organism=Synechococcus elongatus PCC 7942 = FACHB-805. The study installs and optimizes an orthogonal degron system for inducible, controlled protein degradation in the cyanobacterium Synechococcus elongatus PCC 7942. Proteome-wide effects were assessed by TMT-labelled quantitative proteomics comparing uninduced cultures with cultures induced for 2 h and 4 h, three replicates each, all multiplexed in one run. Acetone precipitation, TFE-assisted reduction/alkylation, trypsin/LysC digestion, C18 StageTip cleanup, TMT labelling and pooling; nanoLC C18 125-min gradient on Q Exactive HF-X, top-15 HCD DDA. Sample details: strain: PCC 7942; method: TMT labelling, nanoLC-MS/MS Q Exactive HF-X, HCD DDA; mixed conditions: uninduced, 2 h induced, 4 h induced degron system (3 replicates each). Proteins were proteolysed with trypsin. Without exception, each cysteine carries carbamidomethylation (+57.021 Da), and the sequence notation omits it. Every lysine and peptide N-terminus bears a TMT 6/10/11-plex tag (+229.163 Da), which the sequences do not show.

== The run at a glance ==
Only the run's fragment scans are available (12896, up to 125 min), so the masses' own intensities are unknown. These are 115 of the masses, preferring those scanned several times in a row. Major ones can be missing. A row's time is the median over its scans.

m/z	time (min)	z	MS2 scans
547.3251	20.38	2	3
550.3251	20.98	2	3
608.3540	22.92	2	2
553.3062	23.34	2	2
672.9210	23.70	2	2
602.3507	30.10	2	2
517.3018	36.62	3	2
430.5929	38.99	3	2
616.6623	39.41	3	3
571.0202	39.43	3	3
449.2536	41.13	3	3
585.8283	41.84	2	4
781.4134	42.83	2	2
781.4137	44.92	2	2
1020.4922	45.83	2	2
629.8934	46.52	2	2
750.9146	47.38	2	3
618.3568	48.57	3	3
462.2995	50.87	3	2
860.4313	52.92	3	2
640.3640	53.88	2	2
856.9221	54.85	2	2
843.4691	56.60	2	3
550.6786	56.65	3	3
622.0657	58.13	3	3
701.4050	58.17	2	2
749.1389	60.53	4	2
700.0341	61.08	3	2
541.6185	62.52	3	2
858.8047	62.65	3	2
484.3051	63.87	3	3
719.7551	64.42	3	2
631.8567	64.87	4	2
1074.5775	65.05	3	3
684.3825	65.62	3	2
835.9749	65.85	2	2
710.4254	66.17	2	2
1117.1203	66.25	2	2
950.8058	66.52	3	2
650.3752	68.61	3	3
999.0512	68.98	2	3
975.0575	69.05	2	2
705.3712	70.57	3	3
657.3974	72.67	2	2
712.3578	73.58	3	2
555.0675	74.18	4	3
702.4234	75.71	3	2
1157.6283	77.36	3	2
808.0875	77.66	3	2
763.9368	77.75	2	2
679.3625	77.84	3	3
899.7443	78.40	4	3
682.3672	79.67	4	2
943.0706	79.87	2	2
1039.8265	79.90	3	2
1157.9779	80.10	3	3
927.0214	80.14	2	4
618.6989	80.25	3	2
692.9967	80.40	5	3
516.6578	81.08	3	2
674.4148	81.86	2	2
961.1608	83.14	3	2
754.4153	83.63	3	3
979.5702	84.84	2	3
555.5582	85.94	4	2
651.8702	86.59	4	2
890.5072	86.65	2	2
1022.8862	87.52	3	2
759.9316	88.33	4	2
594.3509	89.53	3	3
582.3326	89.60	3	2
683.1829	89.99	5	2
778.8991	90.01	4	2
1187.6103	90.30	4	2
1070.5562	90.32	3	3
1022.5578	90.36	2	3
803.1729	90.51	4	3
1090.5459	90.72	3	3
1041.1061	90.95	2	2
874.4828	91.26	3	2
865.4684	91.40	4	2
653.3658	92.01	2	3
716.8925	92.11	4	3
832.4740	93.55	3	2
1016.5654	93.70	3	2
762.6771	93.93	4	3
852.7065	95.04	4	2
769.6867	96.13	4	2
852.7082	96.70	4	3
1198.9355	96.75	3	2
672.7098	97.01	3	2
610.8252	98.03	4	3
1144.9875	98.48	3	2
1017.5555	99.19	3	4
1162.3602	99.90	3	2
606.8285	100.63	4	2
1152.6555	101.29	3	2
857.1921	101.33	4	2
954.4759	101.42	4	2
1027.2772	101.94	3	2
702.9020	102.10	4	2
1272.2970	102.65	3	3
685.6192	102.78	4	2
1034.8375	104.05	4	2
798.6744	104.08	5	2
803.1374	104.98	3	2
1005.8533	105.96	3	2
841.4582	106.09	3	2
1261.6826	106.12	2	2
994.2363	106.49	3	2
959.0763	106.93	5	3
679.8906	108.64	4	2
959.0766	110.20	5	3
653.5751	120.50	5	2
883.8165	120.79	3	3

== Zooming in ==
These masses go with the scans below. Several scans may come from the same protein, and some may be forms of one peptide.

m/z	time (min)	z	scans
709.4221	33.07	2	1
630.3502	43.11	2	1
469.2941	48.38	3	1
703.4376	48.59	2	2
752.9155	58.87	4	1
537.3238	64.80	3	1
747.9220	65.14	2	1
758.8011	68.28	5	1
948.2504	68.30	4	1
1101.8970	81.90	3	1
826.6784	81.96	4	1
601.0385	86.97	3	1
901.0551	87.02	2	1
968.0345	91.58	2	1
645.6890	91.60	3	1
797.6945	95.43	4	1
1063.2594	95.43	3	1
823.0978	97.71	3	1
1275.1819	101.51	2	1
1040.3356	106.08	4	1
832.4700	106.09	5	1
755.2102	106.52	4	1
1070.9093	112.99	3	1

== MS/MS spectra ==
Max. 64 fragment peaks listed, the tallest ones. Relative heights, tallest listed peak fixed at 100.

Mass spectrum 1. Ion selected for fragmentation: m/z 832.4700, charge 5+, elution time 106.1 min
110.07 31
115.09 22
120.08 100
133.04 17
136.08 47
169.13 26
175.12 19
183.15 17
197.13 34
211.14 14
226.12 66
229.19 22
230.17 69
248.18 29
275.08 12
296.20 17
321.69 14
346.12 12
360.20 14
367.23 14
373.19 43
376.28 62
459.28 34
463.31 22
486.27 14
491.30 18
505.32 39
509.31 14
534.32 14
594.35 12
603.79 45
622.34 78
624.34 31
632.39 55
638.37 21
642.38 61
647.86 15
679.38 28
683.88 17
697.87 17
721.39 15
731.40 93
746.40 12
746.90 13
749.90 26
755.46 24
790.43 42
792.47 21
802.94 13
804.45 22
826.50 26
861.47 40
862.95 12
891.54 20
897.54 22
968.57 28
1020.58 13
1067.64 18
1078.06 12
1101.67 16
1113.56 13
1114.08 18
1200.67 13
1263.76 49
What each peak is:
y1	376.28
y2	505.32
y3	642.38
y3²⁺	321.69
y4	755.46
y5	826.50
y6	897.54
y7	968.57
y8	1067.64
y8²⁺	534.32
y10	1263.76
y10²⁺	632.39
b2	459.28
b3	622.34
b5	790.43
b6	861.47
b17²⁺	1078.06
a3	594.35
int PV-CO	169.13
int LP-CO	183.15
int PV	197.13
int LP	211.14
int PQ	226.12
int CN	275.08
int PVV	296.20
int ACN	346.12
int PVVA	367.23
int PQF	373.19
int PQFL	486.27
int PVVAAA	509.31
immonium H	110.07
immonium F	120.08
immonium C(cam)	133.04
immonium Y	136.08
intact tag	230.17
Ranked matches:
#1 TQYPAACNAIETLLIHEAIAPQFLPVVAAALHEK: 90%

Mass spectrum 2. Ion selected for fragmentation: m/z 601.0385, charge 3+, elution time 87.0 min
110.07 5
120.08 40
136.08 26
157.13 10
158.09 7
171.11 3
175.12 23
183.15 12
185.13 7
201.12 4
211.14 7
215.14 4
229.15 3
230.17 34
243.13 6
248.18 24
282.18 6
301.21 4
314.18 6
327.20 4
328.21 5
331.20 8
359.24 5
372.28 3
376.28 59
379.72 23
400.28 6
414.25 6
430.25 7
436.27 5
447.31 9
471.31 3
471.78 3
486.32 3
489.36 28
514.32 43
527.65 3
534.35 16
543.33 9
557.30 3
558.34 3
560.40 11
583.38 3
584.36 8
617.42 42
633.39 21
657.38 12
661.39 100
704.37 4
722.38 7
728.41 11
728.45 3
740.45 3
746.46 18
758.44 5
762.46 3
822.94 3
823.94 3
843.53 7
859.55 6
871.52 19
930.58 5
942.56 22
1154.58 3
What each peak is:
y1	376.28
y2	489.36
y3	560.40
y4	617.42
y5	746.46
y6	859.55
y7	930.58
b2	400.28
b3	514.32
b4	661.39
b5	758.44
b6	871.52
b7	942.56
y5-H2O	728.45
a2	372.28
a3	486.32
a4	633.39
a6	843.53
int IA-CO	157.13
int PI-CO	183.15
int IA	185.13
int PI	211.14
int LE-CO	215.14
int LE	243.13
int PIA	282.18
immonium F	120.08
intact tag	230.17
Ranked matches:
#1 GINFPIALEGALK: 99%
Probably mixed in: AEINAYFDISAK, 3+, precursor 600.67. Ions: b2 430.25, y2 447.31, y3 534.35, b3 543.33, b4 657.38, b5 728.41, y5 762.46

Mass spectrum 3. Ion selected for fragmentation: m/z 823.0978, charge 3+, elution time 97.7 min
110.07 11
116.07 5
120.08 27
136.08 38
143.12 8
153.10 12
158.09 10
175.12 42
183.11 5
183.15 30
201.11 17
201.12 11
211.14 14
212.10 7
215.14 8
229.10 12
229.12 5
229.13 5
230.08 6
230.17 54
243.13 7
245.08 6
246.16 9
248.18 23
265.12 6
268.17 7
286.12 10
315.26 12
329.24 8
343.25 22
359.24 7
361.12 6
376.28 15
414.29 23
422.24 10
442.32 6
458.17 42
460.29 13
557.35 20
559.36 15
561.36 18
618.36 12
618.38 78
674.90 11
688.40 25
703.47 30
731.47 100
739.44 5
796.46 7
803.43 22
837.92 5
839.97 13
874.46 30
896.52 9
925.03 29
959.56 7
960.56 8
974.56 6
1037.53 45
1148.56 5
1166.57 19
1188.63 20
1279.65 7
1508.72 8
What each peak is:
y1	175.12
y2	246.16
y3	359.24
y4	460.29
y5	559.36
y6	688.40
y7	803.43
y8	874.46
y9	1037.53
y10	1166.57
y11	1279.65
y14	1508.72
b1	343.25
b2	414.29
b3	561.36
b4	618.38
b5	731.47
b7	959.56
b10	1188.63
y1-NH3	158.09
y2-NH3	229.13
y10-H2O	1148.56
a1	315.26
a5	703.47
int VT-H2O	183.11
int LP-CO	183.15
int PM-CO	201.11
int VT	201.12
int LP	211.14
int TL	215.14
int PM	229.10
int DL	229.12
int GGD	230.08
int LE	243.13
int DE	245.08
int GLP	268.17
int PMG	286.12
int MGGD	361.12
int PMGGD	458.17
immonium F	120.08
immonium Y	136.08
intact tag	230.17
b7 13C	960.56
Ranked matches:
#1 IAFGLPMGGDLEYADEVTLAR: 99%

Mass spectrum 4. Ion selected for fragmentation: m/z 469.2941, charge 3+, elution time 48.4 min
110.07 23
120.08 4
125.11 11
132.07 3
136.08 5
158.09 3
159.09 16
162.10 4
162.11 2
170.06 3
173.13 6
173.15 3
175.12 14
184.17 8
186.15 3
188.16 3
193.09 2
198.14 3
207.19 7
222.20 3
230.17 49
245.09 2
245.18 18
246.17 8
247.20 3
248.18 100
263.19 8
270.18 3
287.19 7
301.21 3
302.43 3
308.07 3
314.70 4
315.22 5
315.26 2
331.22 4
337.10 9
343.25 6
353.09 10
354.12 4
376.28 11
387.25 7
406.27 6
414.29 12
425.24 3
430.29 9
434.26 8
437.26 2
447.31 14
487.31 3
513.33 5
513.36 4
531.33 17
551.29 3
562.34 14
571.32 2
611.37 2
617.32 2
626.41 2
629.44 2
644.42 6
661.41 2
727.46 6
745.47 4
What each peak is:
y1	376.28
y2	447.31
y3	562.34
y4	661.41
b1	331.22
b2	430.29
b3	531.33
b4	644.42
b5	745.47
b3-H2O	513.33
b4-H2O	626.41
b5-H2O	727.46
intact tag	230.17
Ranked matches:
#1 TVTITVDAK: 99%

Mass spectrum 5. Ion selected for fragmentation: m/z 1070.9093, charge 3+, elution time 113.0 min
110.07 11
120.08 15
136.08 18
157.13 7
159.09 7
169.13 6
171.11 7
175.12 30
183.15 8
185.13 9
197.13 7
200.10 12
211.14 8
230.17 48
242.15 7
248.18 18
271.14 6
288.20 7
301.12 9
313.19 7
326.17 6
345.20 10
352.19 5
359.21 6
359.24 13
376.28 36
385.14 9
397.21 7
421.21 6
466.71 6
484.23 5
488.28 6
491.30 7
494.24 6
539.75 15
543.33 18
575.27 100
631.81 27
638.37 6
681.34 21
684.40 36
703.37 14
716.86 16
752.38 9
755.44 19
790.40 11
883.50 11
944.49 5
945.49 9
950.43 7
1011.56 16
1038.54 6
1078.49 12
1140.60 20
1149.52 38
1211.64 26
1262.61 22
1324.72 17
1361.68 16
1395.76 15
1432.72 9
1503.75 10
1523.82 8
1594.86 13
What each peak is:
y1	175.12
y2	288.20
y3	359.24
y4	488.28
y6	684.40
y7	755.44
y8	883.50
y9	1011.56
y10	1140.60
y11	1211.64
y12	1324.72
y13	1395.76
y14	1523.82
y15	1594.86
b1	359.21
b3	543.33
b4	703.37
b5	790.40
b6	950.43
b7	1078.49
b8	1149.52
b9	1262.61
b10	1361.68
b11	1432.72
b12	1503.75
int AI-CO	157.13
int PV-CO	169.13
int VA	171.11
int AI	185.13
int PV	197.13
int QA	200.10
int VAA	242.15
int AQA	271.14
int QAI	313.19
int PVE	326.17
int APVE	397.21
intact tag	230.17
Ranked matches:
#1 EAICSCQAIVAAIAQALAEQQAPVEAIR: 90%

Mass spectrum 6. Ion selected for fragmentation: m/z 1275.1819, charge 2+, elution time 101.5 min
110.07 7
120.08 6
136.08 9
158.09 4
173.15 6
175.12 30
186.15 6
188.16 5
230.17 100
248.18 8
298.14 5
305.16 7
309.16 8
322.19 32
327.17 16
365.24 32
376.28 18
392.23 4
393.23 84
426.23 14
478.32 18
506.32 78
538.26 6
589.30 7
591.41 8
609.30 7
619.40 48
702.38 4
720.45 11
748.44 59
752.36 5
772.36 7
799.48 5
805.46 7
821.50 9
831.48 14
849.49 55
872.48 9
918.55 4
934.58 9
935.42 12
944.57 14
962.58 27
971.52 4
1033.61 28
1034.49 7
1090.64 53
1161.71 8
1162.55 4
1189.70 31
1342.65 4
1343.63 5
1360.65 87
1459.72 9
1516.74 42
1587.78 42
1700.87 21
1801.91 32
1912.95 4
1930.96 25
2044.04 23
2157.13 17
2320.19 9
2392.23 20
What each peak is:
y1	175.12
y2	322.19
y4	538.26
y5	609.30
y6	772.36
y7	935.42
y8	1034.49
y9	1162.55
y11	1360.65
y12	1459.72
y13	1516.74
y14	1587.78
y15	1700.87
y16	1801.91
y17	1930.96
y18	2044.04
y19	2157.13
b1	393.23
b2	506.32
b3	619.40
b4	748.44
b5	849.49
b6	962.58
b7	1033.61
b8	1090.64
b9	1189.70
y1-NH3	158.09
y2-NH3	305.16
y11-H2O	1342.65
y11-NH3	1343.63
y17-H2O	1912.95
b5-H2O	831.48
b6-H2O	944.57
a1	365.24
a2	478.32
a3	591.41
a4	720.45
a5	821.50
a6	934.58
a9	1161.71
int PTQ-H2O	309.16
int PTQ	327.17
int VPTQ	426.23
int PTQVY	589.30
int PTQVYY	752.36
immonium F	120.08
immonium Y	136.08
intact tag	230.17
Ranked matches:
#1 YLLETLAGVPTQVYYASEFR: 99%

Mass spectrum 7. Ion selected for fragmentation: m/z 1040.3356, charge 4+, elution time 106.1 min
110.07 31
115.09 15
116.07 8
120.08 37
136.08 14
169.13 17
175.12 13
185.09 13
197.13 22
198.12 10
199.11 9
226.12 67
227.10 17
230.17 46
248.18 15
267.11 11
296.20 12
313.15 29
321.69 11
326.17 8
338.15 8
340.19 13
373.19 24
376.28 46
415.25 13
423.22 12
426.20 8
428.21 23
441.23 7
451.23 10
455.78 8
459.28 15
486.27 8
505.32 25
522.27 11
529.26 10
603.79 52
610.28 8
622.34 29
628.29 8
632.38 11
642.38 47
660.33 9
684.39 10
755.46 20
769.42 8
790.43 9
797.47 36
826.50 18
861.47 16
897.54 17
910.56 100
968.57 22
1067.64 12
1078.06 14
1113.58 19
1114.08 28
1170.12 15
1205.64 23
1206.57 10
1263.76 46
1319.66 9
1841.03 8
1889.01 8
The same neutral mass as scan 1, in a different charge state and at about the same time. Shared peaks include scan 1's y3²⁺, y4, y5, y6, y7, y8, y10 and y10²⁺.
What each peak is:
y1	376.28
y2	505.32
y3	642.38
y3²⁺	321.69
y4	755.46
y5	826.50
y6	897.54
y7	968.57
y8	1067.64
y10	1263.76
y10²⁺	632.38
b2	459.28
b3	622.34
b5	790.43
b6	861.47
b9	1206.57
b10	1319.66
b15	1889.01
b17²⁺	1078.06
b18²⁺	1113.58
b19²⁺	1170.12
b20²⁺	1205.64
int PV-CO	169.13
int PV	197.13
int PQ-CO	198.12
int PQ	226.12
int HE	267.11
int PVV	296.20
int HEA	338.15
int PQF	373.19
int NAIE	428.21
int IHEA	451.23
int PQFL	486.27
immonium H	110.07
immonium F	120.08
immonium Y	136.08
intact tag	230.17
b18²⁺ 13C	1114.08
Ranked matches:
#1 TQYPAACNAIETLLIHEAIAPQFLPVVAAALHEK: 90%

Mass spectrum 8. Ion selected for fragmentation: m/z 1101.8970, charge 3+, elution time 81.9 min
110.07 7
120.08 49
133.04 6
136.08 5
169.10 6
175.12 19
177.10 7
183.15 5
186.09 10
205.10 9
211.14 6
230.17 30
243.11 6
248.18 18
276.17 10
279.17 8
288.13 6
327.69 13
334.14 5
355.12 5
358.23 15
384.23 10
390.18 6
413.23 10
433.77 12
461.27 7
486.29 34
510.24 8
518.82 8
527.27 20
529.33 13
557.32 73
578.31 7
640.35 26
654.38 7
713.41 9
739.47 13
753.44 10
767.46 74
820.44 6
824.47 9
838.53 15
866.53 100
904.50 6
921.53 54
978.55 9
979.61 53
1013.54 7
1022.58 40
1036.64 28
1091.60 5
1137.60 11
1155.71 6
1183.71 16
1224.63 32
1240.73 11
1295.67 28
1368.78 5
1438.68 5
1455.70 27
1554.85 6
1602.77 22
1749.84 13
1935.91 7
What each peak is:
y1	175.12
y2	276.17
y3	413.23
y4	527.27
y5	640.35
y6	753.44
y7	824.47
y8	921.53
y8²⁺	461.27
y9	1022.58
y10	1137.60
y11	1224.63
y12	1295.67
y13	1455.70
y14	1602.77
y15	1749.84
y17	1935.91
b1	358.23
b2	486.29
b3	557.32
b4	654.38
b5	767.46
b6	866.53
b7	979.61
b8	1036.64
b9	1183.71
b10	1240.73
b11	1368.78
b13	1554.85
y4-NH3	510.24
y8-NH3	904.50
y13-NH3	1438.68
a3	529.33
a5	739.47
a6	838.53
a9	1155.71
int AP	169.10
int GF-CO	177.10
int PL-CO	183.15
int GQ	186.09
int GF	205.10
int PL	211.14
int GQG	243.11
int GEF	334.14
int GFGQ	390.18
immonium H	110.07
immonium F	120.08
immonium C(cam)	133.04
intact tag	230.17
Ranked matches:
#1 QQAPLVIGFGQGEFFCASDTPAIINHTR: 99%

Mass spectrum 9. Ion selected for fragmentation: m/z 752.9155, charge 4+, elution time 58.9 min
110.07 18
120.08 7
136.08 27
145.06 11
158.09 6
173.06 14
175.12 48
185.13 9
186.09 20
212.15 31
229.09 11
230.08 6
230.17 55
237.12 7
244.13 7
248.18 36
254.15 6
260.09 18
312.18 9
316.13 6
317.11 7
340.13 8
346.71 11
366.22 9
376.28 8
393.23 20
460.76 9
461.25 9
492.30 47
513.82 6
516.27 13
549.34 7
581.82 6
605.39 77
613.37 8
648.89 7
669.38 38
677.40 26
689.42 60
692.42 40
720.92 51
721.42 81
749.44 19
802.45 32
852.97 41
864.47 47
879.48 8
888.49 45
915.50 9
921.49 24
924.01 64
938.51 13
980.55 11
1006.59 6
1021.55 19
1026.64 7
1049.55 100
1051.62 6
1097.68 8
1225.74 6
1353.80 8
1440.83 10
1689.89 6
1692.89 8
What each peak is:
y1	175.12
y2	312.18
y5	669.38
y6	1026.64
y6²⁺	513.82
y7	1097.68
y7²⁺	549.34
y8	1225.74
y8²⁺	613.37
y9²⁺	648.89
y10	1353.80
y10²⁺	677.40
y11	1440.83
y11²⁺	720.92
y12²⁺	802.45
y13²⁺	852.97
y14²⁺	888.49
y15²⁺	924.01
y16²⁺	980.55
b1	393.23
b2	492.30
b3	605.39
b4	692.42
b5	749.44
b6	864.47
b7	921.49
b8	1049.55
y1-NH3	158.09
y14-H2O²⁺	879.48
y15-NH3²⁺	915.50
a8	1021.55
int SG	145.06
int GD	173.06
int IA	185.13
int GQ	186.09
int GDG	230.08
int AAT	244.13
int SGD	260.09
int SGDG	317.11
immonium H	110.07
immonium F	120.08
immonium Y	136.08
intact tag	230.17
y11²⁺ 13C	721.42
Ranked matches:
#1 YVLSGDGQIAATYSGAQAKPFLHR: 99%

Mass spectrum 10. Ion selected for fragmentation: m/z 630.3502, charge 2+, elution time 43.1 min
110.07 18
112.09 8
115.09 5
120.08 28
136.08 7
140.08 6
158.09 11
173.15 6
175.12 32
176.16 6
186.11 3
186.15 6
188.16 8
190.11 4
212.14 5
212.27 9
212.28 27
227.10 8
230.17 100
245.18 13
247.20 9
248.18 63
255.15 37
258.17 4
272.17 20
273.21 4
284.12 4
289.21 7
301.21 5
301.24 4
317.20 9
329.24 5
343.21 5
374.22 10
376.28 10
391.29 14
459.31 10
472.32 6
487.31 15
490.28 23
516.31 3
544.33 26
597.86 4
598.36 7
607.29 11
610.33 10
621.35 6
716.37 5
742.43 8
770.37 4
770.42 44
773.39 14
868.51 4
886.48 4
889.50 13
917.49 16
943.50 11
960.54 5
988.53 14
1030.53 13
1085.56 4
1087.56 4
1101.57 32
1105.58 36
What each peak is:
y1	175.12
y2	272.17
y3	343.21
y4	490.28
y6	716.37
y7	773.39
y8	886.48
y9	943.50
b1	317.20
b2	374.22
b3	487.31
b4	544.33
b6	770.42
b7	917.49
b8	988.53
y1-NH3	158.09
y2-NH3	255.15
a1	289.21
a3	459.31
a6	742.43
a7	889.50
a8	960.54
p-H2O²⁺	621.35
int GPE	284.12
immonium R-NH3	112.09
immonium F	120.08
intact tag	230.17
Ranked matches:
#1 SGLGPEFAPR: 99%

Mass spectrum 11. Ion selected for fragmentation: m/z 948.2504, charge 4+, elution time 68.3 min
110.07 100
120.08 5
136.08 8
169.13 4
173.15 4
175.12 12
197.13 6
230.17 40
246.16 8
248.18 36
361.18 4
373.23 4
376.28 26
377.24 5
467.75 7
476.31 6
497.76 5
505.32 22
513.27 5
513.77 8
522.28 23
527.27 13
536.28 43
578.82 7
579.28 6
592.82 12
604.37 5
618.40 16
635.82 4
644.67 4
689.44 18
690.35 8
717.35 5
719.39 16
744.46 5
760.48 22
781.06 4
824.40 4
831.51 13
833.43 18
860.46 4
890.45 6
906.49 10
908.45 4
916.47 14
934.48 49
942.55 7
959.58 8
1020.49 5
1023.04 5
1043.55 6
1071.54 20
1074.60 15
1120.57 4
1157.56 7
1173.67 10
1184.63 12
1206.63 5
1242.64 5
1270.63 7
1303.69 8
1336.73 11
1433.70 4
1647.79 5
What each peak is:
y1	376.28
y2	505.32
y3	618.40
y4	689.44
y5	760.48
y6	831.51
y7	959.58
y8	1074.60
y9	1173.67
y10	1336.73
y18²⁺	1120.57
y22²⁺	1303.69
b1	377.24
b2	476.31
b3	604.37
b4	719.39
b5	833.43
b6	934.48
b7	1071.54
b7²⁺	536.28
b8	1184.63
b8²⁺	592.82
b19³⁺	781.06
y7-NH3	942.55
y9-NH3²⁺	578.82
b6-H2O	916.47
b7-H2O²⁺	527.27
a6	906.49
a7	1043.55
int PV-CO	169.13
int PV	197.13
immonium H	110.07
immonium F	120.08
immonium Y	136.08
intact tag	230.17
Ranked matches:
#1 FVQDNTHIPVLGHADGICHLYVDQAAAIEK: 99%

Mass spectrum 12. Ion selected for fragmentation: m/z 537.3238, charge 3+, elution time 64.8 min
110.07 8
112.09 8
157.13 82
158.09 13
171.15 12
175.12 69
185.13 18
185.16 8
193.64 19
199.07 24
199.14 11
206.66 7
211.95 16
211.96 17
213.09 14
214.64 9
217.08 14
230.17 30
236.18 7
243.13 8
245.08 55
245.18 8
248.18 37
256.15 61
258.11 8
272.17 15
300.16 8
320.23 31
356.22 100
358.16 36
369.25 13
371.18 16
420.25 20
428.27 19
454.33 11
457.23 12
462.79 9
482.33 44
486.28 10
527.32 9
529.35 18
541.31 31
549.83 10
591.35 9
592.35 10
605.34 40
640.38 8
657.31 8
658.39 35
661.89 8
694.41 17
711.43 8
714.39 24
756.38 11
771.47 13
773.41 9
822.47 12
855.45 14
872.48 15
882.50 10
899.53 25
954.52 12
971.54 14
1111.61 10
What each peak is:
y1	175.12
y4	529.35
y5	658.39
y6	771.47
y7	899.53
y9	1111.61
b1²⁺	193.64
b4	711.43
b4²⁺	356.22
b5²⁺	420.25
b7²⁺	541.31
b8²⁺	605.34
b9²⁺	661.89
y1-NH3	158.09
y5-H2O	640.38
y7-NH3	882.50
b2-NH3	482.33
b4-NH3	694.41
b5-NH3	822.47
immonium R-NH3	112.09
intact tag	230.17
Ranked matches:
#1 RIPDQIEQLLR: 99%

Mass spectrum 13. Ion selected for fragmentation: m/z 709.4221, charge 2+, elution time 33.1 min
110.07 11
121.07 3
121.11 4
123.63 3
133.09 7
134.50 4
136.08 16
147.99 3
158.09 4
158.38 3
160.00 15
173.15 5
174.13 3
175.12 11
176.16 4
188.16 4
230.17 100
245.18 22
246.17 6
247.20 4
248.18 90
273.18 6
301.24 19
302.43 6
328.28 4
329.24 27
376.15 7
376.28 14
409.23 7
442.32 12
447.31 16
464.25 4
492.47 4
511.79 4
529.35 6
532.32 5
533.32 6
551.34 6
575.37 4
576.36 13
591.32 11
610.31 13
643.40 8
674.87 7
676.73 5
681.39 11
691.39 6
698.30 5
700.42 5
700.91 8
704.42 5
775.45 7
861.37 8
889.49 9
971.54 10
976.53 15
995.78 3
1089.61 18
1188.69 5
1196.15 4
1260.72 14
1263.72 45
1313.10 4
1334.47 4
What each peak is:
y1	376.28
y2	447.31
y3	576.36
y4	704.42
y5	775.45
y6	889.49
y7	976.53
y8	1089.61
b1	329.24
b2	442.32
b3	529.35
b4	643.40
b7	971.54
a1	301.24
p-H2O²⁺	700.42
p-NH3²⁺	700.91
intact tag	230.17
Ranked matches:
#1 VLSNAQEAK: 99%

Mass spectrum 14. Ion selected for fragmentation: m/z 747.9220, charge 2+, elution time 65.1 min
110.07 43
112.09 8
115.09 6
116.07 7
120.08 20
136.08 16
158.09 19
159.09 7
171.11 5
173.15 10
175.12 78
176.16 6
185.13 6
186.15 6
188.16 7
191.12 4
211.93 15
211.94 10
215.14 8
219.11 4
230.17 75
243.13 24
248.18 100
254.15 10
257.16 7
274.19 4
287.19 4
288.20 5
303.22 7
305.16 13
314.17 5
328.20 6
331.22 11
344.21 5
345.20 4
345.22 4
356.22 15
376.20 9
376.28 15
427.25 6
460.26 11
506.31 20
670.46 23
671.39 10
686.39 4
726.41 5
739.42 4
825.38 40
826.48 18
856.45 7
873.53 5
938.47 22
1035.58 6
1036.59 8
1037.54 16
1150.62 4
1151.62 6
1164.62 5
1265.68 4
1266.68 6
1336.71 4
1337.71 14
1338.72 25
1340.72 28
What each peak is:
y1	175.12
y2	274.19
y3	345.22
y6	670.46
y9	1035.58
y10	1164.62
b1	331.22
b2	460.26
b5	825.38
b6	938.47
b7	1037.54
b8	1150.62
y1-NH3	158.09
y2-NH3	257.16
y3-NH3	328.20
a1	303.22
immonium R-NH3	112.09
immonium Y	136.08
intact tag	230.17
b8 13C	1151.62
Ranked matches:
#1 TEYSDLVLAVR: 99%

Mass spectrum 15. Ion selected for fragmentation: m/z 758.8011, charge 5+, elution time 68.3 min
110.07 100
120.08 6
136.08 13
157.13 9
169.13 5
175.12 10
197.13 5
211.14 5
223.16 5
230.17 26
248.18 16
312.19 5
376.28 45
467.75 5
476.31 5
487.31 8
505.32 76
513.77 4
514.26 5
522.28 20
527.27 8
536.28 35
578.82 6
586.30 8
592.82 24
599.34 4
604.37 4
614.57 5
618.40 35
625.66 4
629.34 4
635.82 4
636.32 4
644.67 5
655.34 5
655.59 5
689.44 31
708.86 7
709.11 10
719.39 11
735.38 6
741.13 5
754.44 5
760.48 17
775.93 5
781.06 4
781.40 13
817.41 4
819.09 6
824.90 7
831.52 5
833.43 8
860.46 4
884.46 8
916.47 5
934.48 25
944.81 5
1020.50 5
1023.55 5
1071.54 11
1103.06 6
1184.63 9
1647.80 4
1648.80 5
Same neutral mass as scan 11, in a different charge state and at about the same time. Recurring here: that scan's b8²⁺, b19³⁺, y1, y2, y3, y4, y5 and y6.
What each peak is:
y1	376.28
y2	505.32
y3	618.40
y4	689.44
y5	760.48
y6	831.52
b2	476.31
b3	604.37
b4	719.39
b5	833.43
b6	934.48
b7	1071.54
b7²⁺	536.28
b8	1184.63
b8²⁺	592.82
b12²⁺	775.93
b18³⁺	735.38
b19³⁺	781.06
y2-H2O	487.31
y9-NH3²⁺	578.82
b6-H2O	916.47
b7-H2O²⁺	527.27
int PV-CO	169.13
int PV	197.13
int IP	211.14
immonium H	110.07
immonium F	120.08
immonium Y	136.08
intact tag	230.17
Ranked matches:
#1 FVQDNTHIPVLGHADGICHLYVDQAAAIEK: 99%

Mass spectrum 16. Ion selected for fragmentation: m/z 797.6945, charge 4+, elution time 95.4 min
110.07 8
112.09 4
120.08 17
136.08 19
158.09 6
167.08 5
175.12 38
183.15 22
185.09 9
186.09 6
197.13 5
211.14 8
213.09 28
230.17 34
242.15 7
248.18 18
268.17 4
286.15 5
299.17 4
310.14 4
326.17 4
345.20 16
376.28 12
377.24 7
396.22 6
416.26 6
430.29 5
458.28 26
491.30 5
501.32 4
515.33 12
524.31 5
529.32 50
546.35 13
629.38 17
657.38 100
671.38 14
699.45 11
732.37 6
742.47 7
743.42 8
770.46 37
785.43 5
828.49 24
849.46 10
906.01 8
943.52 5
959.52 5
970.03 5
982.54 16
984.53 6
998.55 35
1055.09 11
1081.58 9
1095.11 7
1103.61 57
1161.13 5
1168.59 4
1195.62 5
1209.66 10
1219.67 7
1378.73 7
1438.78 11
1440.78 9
What each peak is:
y1	175.12
y3	416.26
y6	699.45
y7	828.49
y8	943.52
y11²⁺	671.38
y13²⁺	785.43
y14²⁺	849.46
y15²⁺	906.01
y16²⁺	970.03
y17²⁺	998.55
y18²⁺	1055.09
y19²⁺	1103.61
y20²⁺	1161.13
y21²⁺	1209.66
b1	345.20
b2	458.28
b3	529.32
b4	657.38
b5	770.46
b7	982.54
y1-NH3	158.09
y2-NH3	286.15
y12-H2O	1438.78
y19-NH3²⁺	1095.11
a2	430.29
a3	501.32
a4	629.38
a5	742.47
int LP-CO	183.15
int PD-CO	185.09
int GQ	186.09
int LP	211.14
int PD	213.09
int QL	242.15
int PLG	268.17
int LGQ	299.17
int PDP	310.14
int LPD	326.17
int PLGQ	396.22
immonium R-NH3	112.09
intact tag	230.17
Ranked matches:
#1 DLAQLPDPLGQIQIDRELDEGLILQR: 99%

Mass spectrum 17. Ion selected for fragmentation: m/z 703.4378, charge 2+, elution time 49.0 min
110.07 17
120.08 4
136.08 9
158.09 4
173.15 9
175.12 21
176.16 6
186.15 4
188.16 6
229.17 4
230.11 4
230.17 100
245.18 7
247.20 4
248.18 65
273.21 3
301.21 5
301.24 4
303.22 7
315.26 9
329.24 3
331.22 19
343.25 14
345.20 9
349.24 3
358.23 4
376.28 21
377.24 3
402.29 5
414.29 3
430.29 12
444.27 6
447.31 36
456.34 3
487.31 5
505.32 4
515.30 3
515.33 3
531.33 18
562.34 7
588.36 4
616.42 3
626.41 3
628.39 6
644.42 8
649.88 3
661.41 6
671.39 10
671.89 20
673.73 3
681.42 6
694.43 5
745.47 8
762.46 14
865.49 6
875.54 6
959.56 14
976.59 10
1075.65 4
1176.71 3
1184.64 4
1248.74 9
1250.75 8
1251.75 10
The same neutral mass as scan 4, at another charge. The peaks in common include scan 4's b2, b3, b4, b5, y1, y2, y3 and y4.
What each peak is:
y1	376.28
y2	447.31
y3	562.34
y4	661.41
y5	762.46
y6	875.54
y7	976.59
y8	1075.65
b1	331.22
b2	430.29
b3	531.33
b4	644.42
b5	745.47
b7	959.56
b4-H2O	626.41
a1	303.22
a2	402.29
a4	616.42
p-H2O²⁺	694.43
intact tag	230.17
Ranked matches:
#1 TVTITVDAK: 99%

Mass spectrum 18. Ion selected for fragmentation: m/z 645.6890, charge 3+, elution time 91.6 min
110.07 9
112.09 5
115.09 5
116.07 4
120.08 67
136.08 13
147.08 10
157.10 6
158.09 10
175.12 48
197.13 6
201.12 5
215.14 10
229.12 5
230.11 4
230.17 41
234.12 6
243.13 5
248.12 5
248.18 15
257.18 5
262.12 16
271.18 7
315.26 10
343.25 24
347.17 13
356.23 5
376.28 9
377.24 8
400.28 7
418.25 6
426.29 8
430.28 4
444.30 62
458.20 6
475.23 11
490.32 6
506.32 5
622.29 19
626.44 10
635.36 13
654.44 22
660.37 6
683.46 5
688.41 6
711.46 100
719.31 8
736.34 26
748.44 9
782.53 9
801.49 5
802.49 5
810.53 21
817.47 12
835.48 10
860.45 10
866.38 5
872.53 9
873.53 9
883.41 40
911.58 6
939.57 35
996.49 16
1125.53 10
What each peak is:
y1	175.12
y3	347.17
y4	475.23
y5	622.29
y6	736.34
y7	883.41
y8	996.49
y9	1125.53
b1	343.25
b2	444.30
b4	654.44
b5	711.46
b6	810.53
b7	939.57
y1-NH3	158.09
y4-NH3	458.20
y6-NH3	719.31
y7-NH3	866.38
b2-H2O	426.29
a1	315.26
a4	626.44
a5	683.46
a6	782.53
a7	911.58
int GV	157.10
int VE-CO	201.12
int EI-CO	215.14
int VE	229.12
int FN-CO	234.12
int EI	243.13
int FN	262.12
immonium R-NH3	112.09
immonium F	120.08
intact tag	230.17
Ranked matches:
#1 LTPLGVEIFNFQGDR: 99%

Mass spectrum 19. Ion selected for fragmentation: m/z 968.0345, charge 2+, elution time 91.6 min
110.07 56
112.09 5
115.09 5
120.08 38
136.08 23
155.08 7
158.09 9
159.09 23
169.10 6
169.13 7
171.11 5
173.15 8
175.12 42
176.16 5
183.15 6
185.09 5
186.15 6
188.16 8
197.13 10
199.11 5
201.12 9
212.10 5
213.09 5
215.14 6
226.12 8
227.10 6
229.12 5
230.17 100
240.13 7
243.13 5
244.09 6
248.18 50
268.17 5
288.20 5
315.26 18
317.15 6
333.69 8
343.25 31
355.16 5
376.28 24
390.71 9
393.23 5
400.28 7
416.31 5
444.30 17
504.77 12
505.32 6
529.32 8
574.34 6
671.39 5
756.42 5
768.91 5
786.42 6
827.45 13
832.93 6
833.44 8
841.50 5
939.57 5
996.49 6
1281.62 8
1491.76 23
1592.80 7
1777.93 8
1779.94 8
Same neutral mass as scan 18, in a different charge state and at about the same time. Recurring here: scan 18's b1, b2, b7, y1 and y8.
What each peak is:
y1	175.12
y8	996.49
y11	1281.62
y13	1491.76
y14	1592.80
b1	343.25
b2	444.30
b7	939.57
y1-NH3	158.09
a1	315.26
a2	416.31
int PLG	268.17
immonium R-NH3	112.09
immonium F	120.08
intact tag	230.17
Ranked matches:
#1 LTPLGVEIFNFQGDR: 90%

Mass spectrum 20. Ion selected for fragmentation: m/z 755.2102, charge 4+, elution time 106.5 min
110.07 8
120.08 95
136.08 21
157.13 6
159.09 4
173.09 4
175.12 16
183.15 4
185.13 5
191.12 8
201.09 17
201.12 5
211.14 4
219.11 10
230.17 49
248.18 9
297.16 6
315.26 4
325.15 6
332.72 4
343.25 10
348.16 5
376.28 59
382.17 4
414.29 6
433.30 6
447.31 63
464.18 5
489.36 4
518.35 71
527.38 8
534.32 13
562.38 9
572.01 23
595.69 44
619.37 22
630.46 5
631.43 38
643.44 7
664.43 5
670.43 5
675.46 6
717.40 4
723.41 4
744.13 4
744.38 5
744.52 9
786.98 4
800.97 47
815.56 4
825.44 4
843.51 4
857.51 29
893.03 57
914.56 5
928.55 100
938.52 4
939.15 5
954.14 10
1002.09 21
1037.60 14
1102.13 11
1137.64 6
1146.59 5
What each peak is:
y1	376.28
y2	447.31
y3	518.35
y4	631.43
y5	744.52
y6	815.56
b1	343.25
b2	414.29
b3	527.38
b4	664.43
b4²⁺	332.72
b12²⁺	800.97
b12³⁺	534.32
b13²⁺	857.51
b13³⁺	572.01
b14²⁺	893.03
b14³⁺	595.69
b15²⁺	928.55
b15³⁺	619.37
b16²⁺	1002.09
b17²⁺	1037.60
b18²⁺	1102.13
b19²⁺	1137.64
a1	315.26
int AL-CO	157.13
int EA-CO	173.09
int AL	185.13
int AF-CO	191.12
int EA	201.09
int AF	219.11
int FAE	348.16
immonium H	110.07
immonium F	120.08
intact tag	230.17
Ranked matches:
#1 LALHLIQRPEAEIAAFAEALLAAK: 90%

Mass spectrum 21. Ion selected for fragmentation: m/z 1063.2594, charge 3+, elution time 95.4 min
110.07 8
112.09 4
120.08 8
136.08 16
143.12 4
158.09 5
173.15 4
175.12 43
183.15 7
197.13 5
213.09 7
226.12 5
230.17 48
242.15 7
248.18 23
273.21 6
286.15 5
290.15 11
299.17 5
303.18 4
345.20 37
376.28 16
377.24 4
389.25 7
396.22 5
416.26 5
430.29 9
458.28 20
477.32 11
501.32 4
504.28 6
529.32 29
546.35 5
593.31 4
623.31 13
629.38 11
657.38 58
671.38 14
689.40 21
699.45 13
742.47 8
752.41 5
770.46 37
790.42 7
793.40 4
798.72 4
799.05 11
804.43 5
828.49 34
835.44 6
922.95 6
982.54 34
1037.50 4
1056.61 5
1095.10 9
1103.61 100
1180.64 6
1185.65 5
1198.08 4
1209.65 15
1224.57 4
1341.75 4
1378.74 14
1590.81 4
The same neutral mass as scan 16, at another charge and at about the same time. Shared peaks include that scan's b7, y1, y3, y6, y7, y11²⁺, y19²⁺ and y21²⁺.
What each peak is:
y1	175.12
y2	303.18
y3	416.26
y6	699.45
y7	828.49
y9	1056.61
y10	1185.65
y11	1341.75
y11²⁺	671.38
y19²⁺	1103.61
y21²⁺	1209.65
b1	345.20
b2	458.28
b3	529.32
b4	657.38
b5	770.46
b7	982.54
b19²⁺	1180.64
y1-NH3	158.09
y2-NH3	286.15
y19-NH3²⁺	1095.10
a2	430.29
a3	501.32
a4	629.38
a5	742.47
int PD	213.09
int QL	242.15
int LGQ	299.17
int PLGQ	396.22
immonium R-NH3	112.09
intact tag	230.17
Ranked matches:
#1 DLAQLPDPLGQIQIDRELDEGLILQR: 99%

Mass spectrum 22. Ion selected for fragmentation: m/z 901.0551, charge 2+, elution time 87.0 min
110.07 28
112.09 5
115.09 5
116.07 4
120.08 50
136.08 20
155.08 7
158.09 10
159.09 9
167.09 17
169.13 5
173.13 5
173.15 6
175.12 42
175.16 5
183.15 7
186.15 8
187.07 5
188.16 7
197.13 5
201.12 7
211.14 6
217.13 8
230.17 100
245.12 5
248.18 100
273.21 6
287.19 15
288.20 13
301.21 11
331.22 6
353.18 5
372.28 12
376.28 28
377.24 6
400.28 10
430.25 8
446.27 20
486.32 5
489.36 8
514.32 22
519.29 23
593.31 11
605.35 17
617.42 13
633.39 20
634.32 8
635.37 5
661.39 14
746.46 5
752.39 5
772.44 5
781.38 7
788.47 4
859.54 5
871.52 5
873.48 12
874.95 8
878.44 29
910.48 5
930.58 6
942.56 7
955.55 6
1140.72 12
The same neutral mass as scan 2, at another charge and at about the same time. Recurring here: that scan's b6, b7, y1, y2, y4, y5, y6 and y7.
What each peak is:
y1	376.28
y2	489.36
y4	617.42
y5	746.46
y6	859.54
y7	930.58
y9	1140.72
b1	287.19
b2	400.28
b3	514.32
b4	661.39
b6	871.52
b7	942.56
a2	372.28
a3	486.32
a4	633.39
immonium F	120.08
intact tag	230.17
Ranked matches:
#1 GINFPIALEGALK: 99%

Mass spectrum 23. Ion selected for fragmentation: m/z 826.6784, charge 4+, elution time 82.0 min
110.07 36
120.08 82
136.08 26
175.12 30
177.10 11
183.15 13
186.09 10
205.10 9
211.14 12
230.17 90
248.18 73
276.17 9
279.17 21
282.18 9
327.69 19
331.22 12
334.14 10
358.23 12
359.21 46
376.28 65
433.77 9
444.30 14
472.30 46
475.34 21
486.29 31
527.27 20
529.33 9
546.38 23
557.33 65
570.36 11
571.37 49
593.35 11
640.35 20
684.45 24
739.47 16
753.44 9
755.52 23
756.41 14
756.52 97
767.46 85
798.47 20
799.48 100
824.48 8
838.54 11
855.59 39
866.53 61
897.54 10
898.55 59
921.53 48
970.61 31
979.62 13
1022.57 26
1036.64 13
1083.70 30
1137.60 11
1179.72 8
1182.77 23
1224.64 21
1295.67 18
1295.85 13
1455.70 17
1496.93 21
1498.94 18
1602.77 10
The same neutral mass as scan 8, in a different charge state and at about the same time. The peaks in common include that scan's y7, y8, y9, y10, y11, y12, y13 and y14.
What each peak is:
y1	175.12
y2	276.17
y4	527.27
y5	640.35
y6	753.44
y7	824.48
y8	921.53
y9	1022.57
y10	1137.60
y11	1224.64
y12	1295.67
y13	1455.70
y14	1602.77
b1	358.23
b2	486.29
b3	557.33
b5	767.46
b6	866.53
b7	979.62
b8	1036.64
a3	529.33
a5	739.47
a6	838.54
int APL	282.18
int GEF	334.14
immonium H	110.07
immonium F	120.08
intact tag	230.17
Ranked matches:
#1 QQAPLVIGFGQGEFFCASDTPAIINHTR: 99%
Probably mixed in: EIVIDVPLAVK, 2+, precursor 827.53. Ions: y1 376.28, b2 472.30, y2 475.34, y3 546.38, b3 571.37, b4 684.45, y5 756.52, b5 799.48, y6 855.59, b6 898.55, y7 970.61, y8 1083.70, b9 1179.72, y9 1182.77, y10 1295.85

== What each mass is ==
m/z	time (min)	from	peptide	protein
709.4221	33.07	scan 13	VLSNAQEAK	glmS
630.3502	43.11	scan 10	SGLGPEFAPR	glmS
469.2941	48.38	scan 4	TVTITVDAK	proA
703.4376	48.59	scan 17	TVTITVDAK	proA
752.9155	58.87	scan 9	YVLSGDGQIAATYSGAQAKPFLHR	proA
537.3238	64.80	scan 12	RIPDQIEQLLR	glmS
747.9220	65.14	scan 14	TEYSDLVLAVR	proA
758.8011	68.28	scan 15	FVQDNTHIPVLGHADGICHLYVDQAAAIEK	proA
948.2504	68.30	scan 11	FVQDNTHIPVLGHADGICHLYVDQAAAIEK	proA
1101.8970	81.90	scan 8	QQAPLVIGFGQGEFFCASDTPAIINHTR	glmS
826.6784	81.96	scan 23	QQAPLVIGFGQGEFFCASDTPAIINHTR	glmS
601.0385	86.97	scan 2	GINFPIALEGALK	glmS
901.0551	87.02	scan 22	GINFPIALEGALK	glmS
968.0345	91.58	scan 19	LTPLGVEIFNFQGDR	glmS
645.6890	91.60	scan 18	LTPLGVEIFNFQGDR	glmS
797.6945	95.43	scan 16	DLAQLPDPLGQIQIDRELDEGLILQR	proA
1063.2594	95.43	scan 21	DLAQLPDPLGQIQIDRELDEGLILQR	proA
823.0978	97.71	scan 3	IAFGLPMGGDLEYADEVTLAR	recR
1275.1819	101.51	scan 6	YLLETLAGVPTQVYYASEFR	glmS
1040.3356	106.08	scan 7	TQYPAACNAIETLLIHEAIAPQFLPVVAAALHEK	proA
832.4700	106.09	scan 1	TQYPAACNAIETLLIHEAIAPQFLPVVAAALHEK	proA
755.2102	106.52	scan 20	LALHLIQRPEAEIAAFAEALLAAK	recR
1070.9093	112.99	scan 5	EAICSCQAIVAAIAQALAEQQAPVEAIR	proA

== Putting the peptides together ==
- Scans 1, 4, 5, 7, 9, 11, 14, 15, 16, 17 and 21: 7 peptides of Gamma-glutamyl phosphate reductase (proA, Q31KX4). These scans cover residues 88-113, 153-180, 212-284, 310-320 and 406-429 of its 431 residues.
- Scans 2, 6, 8, 10, 12, 13, 18, 19, 22 and 23: 7 peptides of Glutamine--fructose-6-phosphate aminotransferase [isomerizing] (glmS, Q31QV3). These scans cover residues 184-211, 224-238, 338-357, 393-402, 473-483, 508-520 and 564-572 of its 641 residues.
- Scans 3 and 20: 2 peptides of Recombination protein RecR (recR, Q31NH0). These scans cover residues 29-52 and 170-190 of its 199 residues.